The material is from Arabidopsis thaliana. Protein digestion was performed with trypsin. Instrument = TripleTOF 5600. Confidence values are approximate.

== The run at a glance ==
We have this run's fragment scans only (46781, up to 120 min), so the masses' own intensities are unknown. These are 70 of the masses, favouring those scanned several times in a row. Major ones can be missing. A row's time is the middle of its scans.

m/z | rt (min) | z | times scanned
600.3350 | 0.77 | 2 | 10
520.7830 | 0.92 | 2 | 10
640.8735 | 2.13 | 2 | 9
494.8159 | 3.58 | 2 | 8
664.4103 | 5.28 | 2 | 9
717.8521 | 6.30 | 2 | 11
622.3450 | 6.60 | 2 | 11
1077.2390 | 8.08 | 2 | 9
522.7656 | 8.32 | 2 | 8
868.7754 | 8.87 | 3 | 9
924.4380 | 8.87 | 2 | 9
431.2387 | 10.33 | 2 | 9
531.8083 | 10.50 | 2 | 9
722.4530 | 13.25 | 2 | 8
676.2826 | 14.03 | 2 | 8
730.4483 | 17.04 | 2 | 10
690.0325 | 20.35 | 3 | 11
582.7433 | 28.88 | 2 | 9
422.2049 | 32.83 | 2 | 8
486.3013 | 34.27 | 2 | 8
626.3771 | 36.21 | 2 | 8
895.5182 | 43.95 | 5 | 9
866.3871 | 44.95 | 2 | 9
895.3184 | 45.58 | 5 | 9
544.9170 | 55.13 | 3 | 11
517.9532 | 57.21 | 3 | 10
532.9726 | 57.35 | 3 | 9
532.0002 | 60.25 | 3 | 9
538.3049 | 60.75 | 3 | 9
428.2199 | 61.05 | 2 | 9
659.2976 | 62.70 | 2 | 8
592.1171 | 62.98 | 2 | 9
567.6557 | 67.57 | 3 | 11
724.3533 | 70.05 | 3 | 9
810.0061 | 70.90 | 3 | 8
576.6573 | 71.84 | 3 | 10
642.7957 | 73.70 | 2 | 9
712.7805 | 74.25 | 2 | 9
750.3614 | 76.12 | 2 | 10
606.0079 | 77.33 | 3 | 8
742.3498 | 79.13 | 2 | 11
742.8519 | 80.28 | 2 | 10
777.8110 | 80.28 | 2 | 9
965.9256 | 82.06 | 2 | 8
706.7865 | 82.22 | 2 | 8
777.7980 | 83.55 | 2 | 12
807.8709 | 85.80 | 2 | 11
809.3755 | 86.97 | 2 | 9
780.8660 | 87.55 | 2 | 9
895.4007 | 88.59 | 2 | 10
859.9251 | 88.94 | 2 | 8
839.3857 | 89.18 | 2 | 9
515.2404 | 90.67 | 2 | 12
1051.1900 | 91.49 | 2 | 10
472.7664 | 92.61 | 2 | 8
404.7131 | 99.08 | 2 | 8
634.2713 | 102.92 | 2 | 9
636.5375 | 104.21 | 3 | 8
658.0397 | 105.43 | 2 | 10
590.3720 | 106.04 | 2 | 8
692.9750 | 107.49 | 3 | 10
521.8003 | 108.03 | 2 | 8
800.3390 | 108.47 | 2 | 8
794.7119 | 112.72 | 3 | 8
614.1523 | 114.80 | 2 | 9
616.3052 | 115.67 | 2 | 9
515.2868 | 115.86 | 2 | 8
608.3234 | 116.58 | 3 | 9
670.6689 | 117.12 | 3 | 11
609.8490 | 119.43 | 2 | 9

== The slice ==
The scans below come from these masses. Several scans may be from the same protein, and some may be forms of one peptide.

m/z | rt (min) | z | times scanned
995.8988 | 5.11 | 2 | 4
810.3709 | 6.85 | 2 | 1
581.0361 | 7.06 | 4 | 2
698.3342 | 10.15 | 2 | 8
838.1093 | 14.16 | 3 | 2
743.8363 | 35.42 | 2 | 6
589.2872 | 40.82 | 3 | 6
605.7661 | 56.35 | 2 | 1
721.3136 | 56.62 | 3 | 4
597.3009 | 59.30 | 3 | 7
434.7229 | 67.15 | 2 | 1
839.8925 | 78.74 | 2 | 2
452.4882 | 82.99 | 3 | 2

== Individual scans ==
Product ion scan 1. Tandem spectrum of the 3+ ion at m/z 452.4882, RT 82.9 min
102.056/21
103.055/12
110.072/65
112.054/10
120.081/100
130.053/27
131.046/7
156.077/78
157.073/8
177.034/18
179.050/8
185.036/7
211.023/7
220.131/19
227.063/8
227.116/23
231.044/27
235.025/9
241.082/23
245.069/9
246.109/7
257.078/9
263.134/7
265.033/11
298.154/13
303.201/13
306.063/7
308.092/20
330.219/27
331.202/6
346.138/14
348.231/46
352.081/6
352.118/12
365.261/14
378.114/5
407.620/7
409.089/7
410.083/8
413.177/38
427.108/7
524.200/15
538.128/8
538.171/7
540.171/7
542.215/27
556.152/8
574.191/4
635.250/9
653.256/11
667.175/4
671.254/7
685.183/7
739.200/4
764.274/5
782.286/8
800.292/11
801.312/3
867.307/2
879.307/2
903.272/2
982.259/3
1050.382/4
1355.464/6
Peak assignments: 156.077 -> y1 +H; 227.116 -> y2 +A; 298.154 -> y3 +A; 413.177 -> y4 +D; 542.215 -> y5 +E; 671.254 -> y6 +E; 800.292 -> y7 +E; 556.152 -> b2 +FC(gsh); 685.183 -> b3 +E; 524.200 -> y5-H2O; 653.256 -> y6-H2O; 782.286 -> y7-H2O; 667.175 -> b3-H2O; 538.128 -> int(C(gsh)E); 102.056 -> E immonium; 110.072 -> H immonium; 120.081 -> F immonium
Match: FC(gsh)EEEDAAH [fairly high, 90%]
Protein: Glycine cleavage system H protein 1, mitochondrial (GDH1, P25855) (or a close relative)

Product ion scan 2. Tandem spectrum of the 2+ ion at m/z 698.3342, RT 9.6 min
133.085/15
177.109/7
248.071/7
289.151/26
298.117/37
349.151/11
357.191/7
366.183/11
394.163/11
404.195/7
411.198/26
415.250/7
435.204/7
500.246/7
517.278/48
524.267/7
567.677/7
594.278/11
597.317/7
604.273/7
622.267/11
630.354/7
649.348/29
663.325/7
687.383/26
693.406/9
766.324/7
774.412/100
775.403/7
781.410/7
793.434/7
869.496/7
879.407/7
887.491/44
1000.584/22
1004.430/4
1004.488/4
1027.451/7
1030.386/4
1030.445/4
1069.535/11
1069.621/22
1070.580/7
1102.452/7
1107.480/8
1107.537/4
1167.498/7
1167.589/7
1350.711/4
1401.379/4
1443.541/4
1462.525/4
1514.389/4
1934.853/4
Peak assignments: 404.195 -> y4; 517.278 -> y5 +I; 630.354 -> y6 +I; 687.383 -> y7 +G; 774.412 -> y8 +S; 887.491 -> y9 +L; 1000.584 -> y10 +L; 1167.589 -> y11 +S(ph); 622.267 -> b5; 766.324 -> b7 +SG; 879.407 -> b8 +I; 1107.537 -> b10 +ID; 500.246 -> y5-NH3; 869.496 -> y9-H2O; 1069.621 -> y11-H3PO4; 298.117 -> b3-H3PO4; 411.198 -> b4-H3PO4; 781.410 -> b8-H3PO4; 649.348 -> parent-H3PO4++
Match: NNS(ph)LLSGIIDGGR [high, 99%]
Protein: GYF domain-containing protein (At1g24300, F4I983)

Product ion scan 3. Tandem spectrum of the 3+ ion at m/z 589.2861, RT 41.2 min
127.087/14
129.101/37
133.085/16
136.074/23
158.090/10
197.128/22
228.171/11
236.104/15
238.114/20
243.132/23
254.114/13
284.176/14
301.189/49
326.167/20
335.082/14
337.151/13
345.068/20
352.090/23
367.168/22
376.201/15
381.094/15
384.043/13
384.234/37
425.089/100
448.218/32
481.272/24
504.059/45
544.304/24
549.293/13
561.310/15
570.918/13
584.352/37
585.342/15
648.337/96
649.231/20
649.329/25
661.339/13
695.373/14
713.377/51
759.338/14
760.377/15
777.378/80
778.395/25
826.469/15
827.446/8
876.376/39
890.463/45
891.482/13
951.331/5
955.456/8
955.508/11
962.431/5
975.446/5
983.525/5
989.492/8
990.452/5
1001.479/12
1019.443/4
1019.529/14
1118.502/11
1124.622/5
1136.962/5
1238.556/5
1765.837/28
Peak assignments: 301.189 -> y3 +GPK; 448.218 -> y4 +M(ox); 561.310 -> y5 +L; 648.337 -> y6 +S; 777.378 -> y7 +E; 890.463 -> y8 +L; 228.171 -> b2 +VK; 876.376 -> b8; 1118.502 -> b10 +LE; 129.101 -> y1-H2O; 713.377 -> y7-CH4SO; 826.469 -> y8-CH4SO; 955.508 -> y9-CH4SO; 1001.479 -> y9-H2O; 481.272 -> b5-H3PO4; 778.395 -> b8-H3PO4; 891.482 -> b9-H3PO4; 1765.837 -> parent; 352.090 -> int(PSS(ph))
Match: VKPSS(ph)PAELESLM(ox)GPK [medium, 65%]; or VKPS(ph)SPAELESLM(ox)GPK [very low, 35%]
Too few site-determining ions to place the modification firmly.
Protein: Glycine cleavage system H protein 1, mitochondrial (GDH1, P25855)

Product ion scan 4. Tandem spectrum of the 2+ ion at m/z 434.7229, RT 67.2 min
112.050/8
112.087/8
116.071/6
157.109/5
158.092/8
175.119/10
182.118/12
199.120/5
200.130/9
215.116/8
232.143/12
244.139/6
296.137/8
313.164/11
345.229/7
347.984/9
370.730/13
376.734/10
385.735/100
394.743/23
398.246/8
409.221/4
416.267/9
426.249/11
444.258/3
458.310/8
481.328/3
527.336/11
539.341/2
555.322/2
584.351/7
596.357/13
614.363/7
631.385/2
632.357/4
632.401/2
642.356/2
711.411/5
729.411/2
Peak assignments: 175.119 -> y1 +R; 232.143 -> y2 +G; 345.229 -> y3 +I; 458.310 -> y4 +I; 244.139 -> b2 +RS; 157.109 -> y1-H2O; 158.092 -> y1-NH3; 215.116 -> y2-NH3; 527.336 -> y5-H3PO4; 614.363 -> y6-H3PO4; 313.164 -> b3-H3PO4; 426.249 -> b4-H3PO4; 596.357 -> b6-H3PO4; 385.735 -> parent-H3PO4++; 112.087 -> R-NH3 immonium
Match: RSS(ph)IIGR [low, 60%]; or RS(ph)SIIGR [very low, 35%]
Too few site-determining ions to place the modification firmly.
Protein: Protein LURP-one-related 12 (At3g15810, Q9LVZ8) (or a close relative)

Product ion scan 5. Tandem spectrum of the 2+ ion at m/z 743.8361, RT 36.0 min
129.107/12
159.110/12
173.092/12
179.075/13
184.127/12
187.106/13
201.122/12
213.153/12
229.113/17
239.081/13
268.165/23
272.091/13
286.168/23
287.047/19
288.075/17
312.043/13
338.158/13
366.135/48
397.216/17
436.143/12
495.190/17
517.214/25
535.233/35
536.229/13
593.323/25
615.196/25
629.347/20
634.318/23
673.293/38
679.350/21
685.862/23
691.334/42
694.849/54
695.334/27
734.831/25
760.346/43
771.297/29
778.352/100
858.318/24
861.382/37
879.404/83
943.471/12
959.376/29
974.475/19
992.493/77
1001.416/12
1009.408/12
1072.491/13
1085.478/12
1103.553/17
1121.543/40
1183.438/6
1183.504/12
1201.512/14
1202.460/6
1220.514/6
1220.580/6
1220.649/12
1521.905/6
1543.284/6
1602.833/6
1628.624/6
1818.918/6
Peak assignments: 535.233 -> y5; 691.334 -> y7 +GV; 778.352 -> y8 +S; 879.404 -> y9 +T; 992.493 -> y10 +L; 1121.543 -> y11 +E; 1220.580 -> y12 +V; 366.135 -> b3 +S(ph)VV; 495.190 -> b4 +E; 187.106 -> y2-NH3; 760.346 -> y8-H2O; 861.382 -> y9-H2O; 974.475 -> y10-H2O; 268.165 -> b3-H3PO4; 397.216 -> b4-H3PO4; 239.081 -> a2; 694.849 -> parent-H3PO4++; 734.831 -> parent-H2O++
Match: S(ph)VVELTSGVSEDGK [high, 99%]
Protein: Oligouridylate-binding protein 1B (UBP1B, Q9LQI9)

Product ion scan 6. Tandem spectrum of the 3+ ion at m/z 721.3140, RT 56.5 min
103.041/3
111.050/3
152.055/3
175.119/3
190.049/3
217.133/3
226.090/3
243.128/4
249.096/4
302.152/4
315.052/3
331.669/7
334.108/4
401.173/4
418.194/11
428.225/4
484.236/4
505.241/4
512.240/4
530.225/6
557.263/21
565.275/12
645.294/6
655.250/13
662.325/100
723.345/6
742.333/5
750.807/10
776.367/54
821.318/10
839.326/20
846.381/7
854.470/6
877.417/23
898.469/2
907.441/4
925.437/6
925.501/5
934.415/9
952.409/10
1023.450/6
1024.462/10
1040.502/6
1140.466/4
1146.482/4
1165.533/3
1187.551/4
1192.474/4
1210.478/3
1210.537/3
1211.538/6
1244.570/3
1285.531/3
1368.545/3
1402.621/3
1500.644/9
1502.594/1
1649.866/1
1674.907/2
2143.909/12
Peak assignments: 175.119 -> y1 +R; 565.275 -> y5; 662.325 -> y6 +P; 331.669 -> y6++; 776.367 -> y7 +N; 877.417 -> y8 +T; 1024.462 -> y9 +M(ox); 1210.537 -> y11 +AD; 655.250 -> b5; 839.326 -> b7 +PS; 952.409 -> b8 +L; 1023.450 -> b9 +A; 1285.531 -> b11 +DM(ox); 750.807 -> b13++ +TN; 401.173 -> y4-NH3; 645.294 -> y6-NH3; 428.225 -> b4-H3PO4; 557.263 -> b5-H3PO4; 821.318 -> b7-H2O; 934.415 -> b8-H2O; 1040.502 -> b10-H3PO4; 1187.551 -> b11-H3PO4; 1368.545 -> b12-H2O; 1402.621 -> b13-H3PO4; 302.152 -> int(PFG); 334.108 -> int(ADM(ox))
Match: RTTS(ph)EPSLADM(ox)TNPFGGER [low, 40%]; or RTT(ph)SEPSLADM(ox)TNPFGGER [very low, 30%]; or RT(ph)TSEPSLADM(ox)TNPFGGER [very low, 25%]
Too few site-determining ions to place the modification firmly.
Protein: SNAP25 homologous protein SNAP33 (SNAP33, Q9S7P9)

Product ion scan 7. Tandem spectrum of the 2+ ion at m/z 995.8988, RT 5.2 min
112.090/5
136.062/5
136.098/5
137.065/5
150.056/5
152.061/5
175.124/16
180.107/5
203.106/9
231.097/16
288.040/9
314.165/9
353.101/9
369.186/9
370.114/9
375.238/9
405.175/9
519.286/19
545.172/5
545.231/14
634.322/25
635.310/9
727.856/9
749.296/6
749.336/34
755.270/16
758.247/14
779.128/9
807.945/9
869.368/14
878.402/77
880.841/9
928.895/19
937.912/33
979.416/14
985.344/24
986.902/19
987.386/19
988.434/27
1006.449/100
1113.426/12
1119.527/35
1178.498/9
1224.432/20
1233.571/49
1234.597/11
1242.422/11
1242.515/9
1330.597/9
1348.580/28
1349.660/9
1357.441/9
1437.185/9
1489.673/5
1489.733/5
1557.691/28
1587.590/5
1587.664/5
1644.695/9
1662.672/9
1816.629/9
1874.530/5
Peak assignments: 375.238 -> y3 +SLR; 519.286 -> y5 +GS; 634.322 -> y6 +D; 749.336 -> y7 +D; 878.402 -> y8 +E; 1006.449 -> y9 +Q; 1119.527 -> y10 +I; 1233.571 -> y11 +N; 1348.580 -> y12 +D; 880.841 -> y16++; 231.097 -> b2 +TE; 985.344 -> b9; 1113.426 -> b10 +Q; 988.434 -> y9-H2O; 1330.597 -> y12-H2O; 1224.432 -> b11-H2O; 203.106 -> a2; 986.902 -> parent-H2O++; 987.386 -> parent-NH3++
Match: TESS(ph)SADNIQEDDGSSLR [low, 40%]; or TESSS(ph)ADNIQEDDGSSLR [very low, 30%]; or TES(ph)SSADNIQEDDGSSLR [very low, 30%]
Too few site-determining ions to place the modification firmly.
Protein: At5g04420 (T32M21_20, Q9LZ83)

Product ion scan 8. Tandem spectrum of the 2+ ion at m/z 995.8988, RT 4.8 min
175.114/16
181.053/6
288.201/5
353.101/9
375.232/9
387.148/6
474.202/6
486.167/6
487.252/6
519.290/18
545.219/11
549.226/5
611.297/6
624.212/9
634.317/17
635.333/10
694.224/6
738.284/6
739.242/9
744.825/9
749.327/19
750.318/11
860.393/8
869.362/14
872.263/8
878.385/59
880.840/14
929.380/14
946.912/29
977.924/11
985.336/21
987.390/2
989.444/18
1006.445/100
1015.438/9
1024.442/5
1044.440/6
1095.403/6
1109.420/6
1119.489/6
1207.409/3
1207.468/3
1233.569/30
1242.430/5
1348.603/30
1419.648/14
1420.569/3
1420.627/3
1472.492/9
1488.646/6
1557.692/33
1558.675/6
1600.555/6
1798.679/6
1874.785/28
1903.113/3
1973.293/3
Peak assignments: 288.201 -> y2 +LR; 375.232 -> y3 +S; 519.290 -> y5 +GS; 634.317 -> y6 +D; 878.385 -> y8 +ED; 1006.445 -> y9 +Q; 1233.569 -> y11 +NI; 1348.603 -> y12 +D; 1419.648 -> y13 +A; 880.840 -> y16++ +SSS(ph); 872.263 -> b8; 985.336 -> b9 +I; 1242.430 -> b11 +QE; 1472.492 -> b13 +DD; 1488.646 -> y14-H3PO4; 744.825 -> y14-H3PO4++; 387.148 -> b4-H2O; 545.219 -> b6-H3PO4; 1015.438 -> b10-H3PO4; 1095.403 -> b10-H2O; 1798.679 -> b17-H2O; 946.912 -> parent-H3PO4++; 987.390 -> parent-NH3++
Match: TESSS(ph)ADNIQEDDGSSLR [low, 55%]; or TESS(ph)SADNIQEDDGSSLR [very low, 15%]; or TES(ph)SSADNIQEDDGSSLR [very low, 15%]; or T(ph)ESSSADNIQEDDGSSLR [very low, 10%]
Too few site-determining ions to place the modification firmly.
Protein: At5g04420 (T32M21_20, Q9LZ83)

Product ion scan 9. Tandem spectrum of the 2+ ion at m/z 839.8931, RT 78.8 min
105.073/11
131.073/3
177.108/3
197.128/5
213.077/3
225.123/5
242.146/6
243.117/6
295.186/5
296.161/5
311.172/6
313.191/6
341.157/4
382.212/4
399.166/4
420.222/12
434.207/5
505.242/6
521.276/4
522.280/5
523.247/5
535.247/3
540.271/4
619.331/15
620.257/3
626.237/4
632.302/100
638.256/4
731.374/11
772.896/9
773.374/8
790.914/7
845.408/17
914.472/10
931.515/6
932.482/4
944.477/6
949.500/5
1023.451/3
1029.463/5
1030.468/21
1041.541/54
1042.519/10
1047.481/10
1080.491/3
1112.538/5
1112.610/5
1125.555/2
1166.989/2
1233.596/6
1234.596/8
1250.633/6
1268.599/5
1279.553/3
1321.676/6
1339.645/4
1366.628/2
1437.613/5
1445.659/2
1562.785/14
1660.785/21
Peak assignments: 420.222 -> y3 +WSK; 535.247 -> y4 +D; 632.302 -> y5 +P; 731.374 -> y6 +V; 845.408 -> y7 +N; 944.477 -> y8 +V; 1041.541 -> y9 +P; 521.276 -> y9++; 1279.553 -> y11 +S(ph)A; 1366.628 -> y12 +S; 1437.613 -> y13 +A; 242.146 -> b2 +QL; 313.191 -> b3 +A; 638.256 -> b6 +SS(ph)A; 1047.481 -> b10; 1445.659 -> b13 +PDW; 1339.645 -> y13-H3PO4; 225.123 -> b2-NH3; 296.161 -> b3-NH3; 382.212 -> b4-H2O; 540.271 -> b6-H3PO4; 949.500 -> b10-H3PO4; 1029.463 -> b10-H2O; 1030.468 -> b10-NH3; 790.914 -> parent-H3PO4++; 197.128 -> int(PV); 311.172 -> int(PVN); 399.166 -> int(PDW)
Match: QLASS(ph)APVNVPDWSK [medium, 75%]; or QLAS(ph)SAPVNVPDWSK [very low, 20%]
Too few site-determining ions to place the modification firmly.
Protein: Protein S40-5 (S40-5, Q9SAA7)

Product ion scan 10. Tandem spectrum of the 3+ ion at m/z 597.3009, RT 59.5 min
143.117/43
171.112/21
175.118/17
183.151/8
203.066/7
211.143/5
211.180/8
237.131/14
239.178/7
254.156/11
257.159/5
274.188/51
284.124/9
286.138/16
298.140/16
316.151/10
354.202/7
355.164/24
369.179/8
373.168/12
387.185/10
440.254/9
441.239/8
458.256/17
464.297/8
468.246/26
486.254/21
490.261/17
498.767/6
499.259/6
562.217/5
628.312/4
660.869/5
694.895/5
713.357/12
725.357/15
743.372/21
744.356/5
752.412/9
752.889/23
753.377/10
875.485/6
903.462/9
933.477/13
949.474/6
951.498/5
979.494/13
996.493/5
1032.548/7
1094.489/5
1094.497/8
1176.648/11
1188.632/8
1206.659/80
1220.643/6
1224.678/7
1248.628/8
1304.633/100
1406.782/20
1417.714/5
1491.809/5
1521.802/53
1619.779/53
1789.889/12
Peak assignments: 175.118 -> y1 +R; 274.188 -> y2 +V; 490.261 -> y4 +SE; 1094.497 -> y9; 1304.633 -> y11 +PL; 1417.714 -> y12 +L; 752.889 -> y13++ +S; 1619.779 -> y14 +D; 171.112 -> b2 +AV; 286.138 -> b3 +D; 373.168 -> b4 +S; 486.254 -> b5 +L; 257.159 -> y2-NH3; 743.372 -> y7-H3PO4; 498.767 -> y9-H3PO4++; 1206.659 -> y11-H3PO4; 1406.782 -> y13-H3PO4; 744.356 -> y13-NH3++; 1521.802 -> y14-H3PO4; 355.164 -> b4-H2O; 468.246 -> b5-H2O; 143.117 -> a2; 458.256 -> a5; 1789.889 -> parent; 203.066 -> int(DS); 211.143 -> int(LP); 298.140 -> int(DSL-H2O); 316.151 -> int(DSL); 464.297 -> int(PLPR)
Match: AVDSLPLPRPSS(ph)SEVR [low, 55%]; or AVDSLPLPRPS(ph)SSEVR [low, 45%]
Too few site-determining ions to place the modification firmly.
Protein: Flocculation protein (DUF1296) (At3g07660, Q0WUY5)

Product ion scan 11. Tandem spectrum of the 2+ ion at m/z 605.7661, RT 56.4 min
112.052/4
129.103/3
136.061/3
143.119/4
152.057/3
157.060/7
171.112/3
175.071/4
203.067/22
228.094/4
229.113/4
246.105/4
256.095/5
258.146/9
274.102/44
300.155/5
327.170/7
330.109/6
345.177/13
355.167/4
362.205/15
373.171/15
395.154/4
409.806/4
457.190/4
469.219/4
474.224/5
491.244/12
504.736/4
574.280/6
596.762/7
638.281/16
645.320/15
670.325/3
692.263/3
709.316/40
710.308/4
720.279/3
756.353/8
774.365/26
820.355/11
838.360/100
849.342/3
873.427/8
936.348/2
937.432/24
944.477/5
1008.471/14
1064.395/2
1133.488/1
Peak assignments: 362.205 -> y3 +SQK; 491.244 -> y4 +E; 638.281 -> y5 +M(ox); 709.316 -> y6 +A; 355.167 -> y6++; 838.360 -> y7 +E; 937.432 -> y8 +V; 469.219 -> y8++; 1008.471 -> y9 +A; 504.736 -> y9++; 203.067 -> b2 +SD; 274.102 -> b3 +A; 373.171 -> b4 +V; 720.279 -> b7 +EAM(ox); 849.342 -> b8 +E; 936.348 -> b9 +S; 129.103 -> y1-H2O; 258.146 -> y2-NH3; 345.177 -> y3-NH3; 474.224 -> y4-NH3; 574.280 -> y5-CH4SO; 645.320 -> y6-CH4SO; 774.365 -> y7-CH4SO; 820.355 -> y7-H2O; 873.427 -> y8-CH4SO; 256.095 -> b3-H2O; 175.071 -> a2; 246.105 -> a3; 596.762 -> parent-H2O++; 143.119 -> int(AV-CO); 171.112 -> int(AV); 300.155 -> int(AVE)
Match: SDAVEAM(ox)ESQK [high, 99%]
Protein: Probable ATP synthase 24 kDa subunit, mitochondrial (At2g21870, Q9SJ12)

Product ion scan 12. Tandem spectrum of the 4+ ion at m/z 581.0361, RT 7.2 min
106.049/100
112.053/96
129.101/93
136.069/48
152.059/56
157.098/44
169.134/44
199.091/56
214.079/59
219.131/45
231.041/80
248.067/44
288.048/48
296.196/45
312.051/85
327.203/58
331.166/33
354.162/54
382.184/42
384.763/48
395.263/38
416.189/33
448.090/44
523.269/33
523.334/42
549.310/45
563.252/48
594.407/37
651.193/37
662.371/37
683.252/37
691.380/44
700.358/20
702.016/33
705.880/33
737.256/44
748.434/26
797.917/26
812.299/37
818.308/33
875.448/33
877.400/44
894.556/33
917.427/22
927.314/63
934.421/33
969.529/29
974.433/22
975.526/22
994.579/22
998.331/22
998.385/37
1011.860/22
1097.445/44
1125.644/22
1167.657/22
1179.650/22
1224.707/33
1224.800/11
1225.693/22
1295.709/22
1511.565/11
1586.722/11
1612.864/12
Peak assignments: 106.049 -> y1 +S; 219.131 -> y2 +L; 812.299 -> y5 +C(gsh)GQ; 927.314 -> y6 +D; 1097.445 -> y8 +VA; 157.098 -> b2 +VG; 331.166 -> b4 +SS; 700.358 -> b8; 1125.644 -> b12; 1224.707 -> b13 +V; 129.101 -> a2; 327.203 -> int(KPT)
Match: VGSSSGKPTKPVVVADC(gsh)GQLS [very low, 35%]
Protein: Peptidyl-prolyl cis-trans isomerase CYP18-3 (CYP18-3, P34790), if the peptide is right

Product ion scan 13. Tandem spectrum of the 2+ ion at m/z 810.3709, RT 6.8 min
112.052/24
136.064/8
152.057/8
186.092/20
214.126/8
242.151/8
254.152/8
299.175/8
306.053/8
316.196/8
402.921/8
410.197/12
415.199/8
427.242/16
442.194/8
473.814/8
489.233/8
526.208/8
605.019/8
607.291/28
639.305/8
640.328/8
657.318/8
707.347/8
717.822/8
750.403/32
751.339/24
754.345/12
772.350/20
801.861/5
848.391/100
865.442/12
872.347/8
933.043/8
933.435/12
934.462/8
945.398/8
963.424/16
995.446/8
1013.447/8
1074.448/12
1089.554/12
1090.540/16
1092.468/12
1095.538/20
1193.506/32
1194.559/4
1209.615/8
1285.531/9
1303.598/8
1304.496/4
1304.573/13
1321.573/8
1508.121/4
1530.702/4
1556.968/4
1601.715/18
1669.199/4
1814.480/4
Peak assignments: 607.291 -> y5; 751.339 -> y7 +GS; 848.391 -> y8 +P; 963.424 -> y9 +D; 1092.468 -> y10 +E; 1193.506 -> y11 +T; 1321.573 -> y12 +Q; 717.822 -> y13++ +L; 299.175 -> b3 +ANL; 657.318 -> b6 +QTE; 772.350 -> b7 +D; 1013.447 -> b10 +PGS; 750.403 -> y8-H3PO4; 865.442 -> y9-H3PO4; 945.398 -> y9-H2O; 1074.448 -> y10-H2O; 1095.538 -> y11-H3PO4; 1530.702 -> y14-H2O; 410.197 -> b4-NH3; 639.305 -> b6-H2O; 754.345 -> b7-H2O; 995.446 -> b10-H2O; 801.861 -> parent-NH3++; 242.151 -> int(LQ)
Match: ANLQTEDPGSPVS(ph)PK [fairly high, 95%]
Protein: PWWP domain-containing protein 2 (PDP2, Q9SF36)

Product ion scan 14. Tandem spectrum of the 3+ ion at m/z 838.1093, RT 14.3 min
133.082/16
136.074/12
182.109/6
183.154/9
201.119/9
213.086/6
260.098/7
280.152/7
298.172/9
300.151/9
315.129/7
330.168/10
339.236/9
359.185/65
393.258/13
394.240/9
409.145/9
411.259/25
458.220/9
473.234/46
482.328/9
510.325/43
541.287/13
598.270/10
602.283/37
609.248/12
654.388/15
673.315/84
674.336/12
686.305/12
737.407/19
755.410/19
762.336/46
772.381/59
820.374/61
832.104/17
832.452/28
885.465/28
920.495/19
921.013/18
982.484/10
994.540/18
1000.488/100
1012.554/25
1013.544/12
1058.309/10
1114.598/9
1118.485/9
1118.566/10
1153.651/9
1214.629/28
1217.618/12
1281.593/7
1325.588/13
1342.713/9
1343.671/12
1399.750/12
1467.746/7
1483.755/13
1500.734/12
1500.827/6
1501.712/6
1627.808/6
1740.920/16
Peak assignments: 473.234 -> y4; 602.283 -> y5 +E; 673.315 -> y6 +A; 772.381 -> y7 +V; 885.465 -> y8 +I; 1000.488 -> y9 +D; 1214.629 -> y11 +TL; 1500.734 -> y14 +GTQ; 298.172 -> b3 +PIS; 411.259 -> b4 +I; 510.325 -> b5 +V; 654.388 -> b7 +GS; 1012.554 -> b11; 1399.750 -> b15; 1740.920 -> b18 +LDI; 982.484 -> y9-H2O; 1483.755 -> y14-NH3; 737.407 -> b8-H2O; 994.540 -> b11-H2O; 832.104 -> parent-H2O+++; 213.086 -> int(PD); 315.129 -> int(AEN); 458.220 -> int(QTLD)
Match: PISIVGSTGSIGTQTLDIVAENPDK [high, 99%]
Protein: 1-deoxy-D-xylulose 5-phosphate reductoisomerase, chloroplastic (DXR, Q9XFS9)

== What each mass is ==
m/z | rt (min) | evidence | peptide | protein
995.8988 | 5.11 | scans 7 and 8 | TESSS(ph)ADNIQEDDGSSLR (site uncertain) | At5g04420 (Q9LZ83)
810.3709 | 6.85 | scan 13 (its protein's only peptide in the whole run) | ANLQTEDPGSPVS(ph)PK | PDP2 (rests on one peptide)
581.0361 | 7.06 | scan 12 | VGSSSGKPTKPVVVADC(gsh)GQLS (only a guess) | CYP18-3, if the peptide is right
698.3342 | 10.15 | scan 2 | NNS(ph)LLSGIIDGGR | GYF domain-containing protein (F4I983)
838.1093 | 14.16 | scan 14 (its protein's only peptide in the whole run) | PISIVGSTGSIGTQTLDIVAENPDK | DXR (rests on one peptide)
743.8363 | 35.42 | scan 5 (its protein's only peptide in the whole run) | S(ph)VVELTSGVSEDGK | UBP1B (rests on one peptide)
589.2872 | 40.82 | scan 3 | VKPSS(ph)PAELESLM(ox)GPK (site uncertain) | GDH1
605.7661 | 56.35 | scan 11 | SDAVEAM(ox)ESQK | At2g21870
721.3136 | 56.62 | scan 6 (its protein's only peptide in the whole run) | RTTS(ph)EPSLADM(ox)TNPFGGER (site uncertain) | SNAP33 (rests on one peptide)
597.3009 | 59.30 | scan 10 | AVDSLPLPRPSS(ph)SEVR (site uncertain) | Flocculation protein (DUF1296) (Q0WUY5)
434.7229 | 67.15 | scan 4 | RSS(ph)IIGR (site uncertain) | At3g15810 (or a close relative)
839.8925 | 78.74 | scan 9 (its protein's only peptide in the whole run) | QLASS(ph)APVNVPDWSK (site uncertain) | S40-5 (rests on one peptide)
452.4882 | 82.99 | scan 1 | FC(gsh)EEEDAAH | GDH1 (or a close relative)

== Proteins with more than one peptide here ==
- Scans 1 and 3: 2 peptides of Glycine cleavage system H protein 1, mitochondrial (GDH1, P25855). These scans cover residues 137-152 and 157-165 of its 165 residues. 1 of the peptides could also come from a close relative.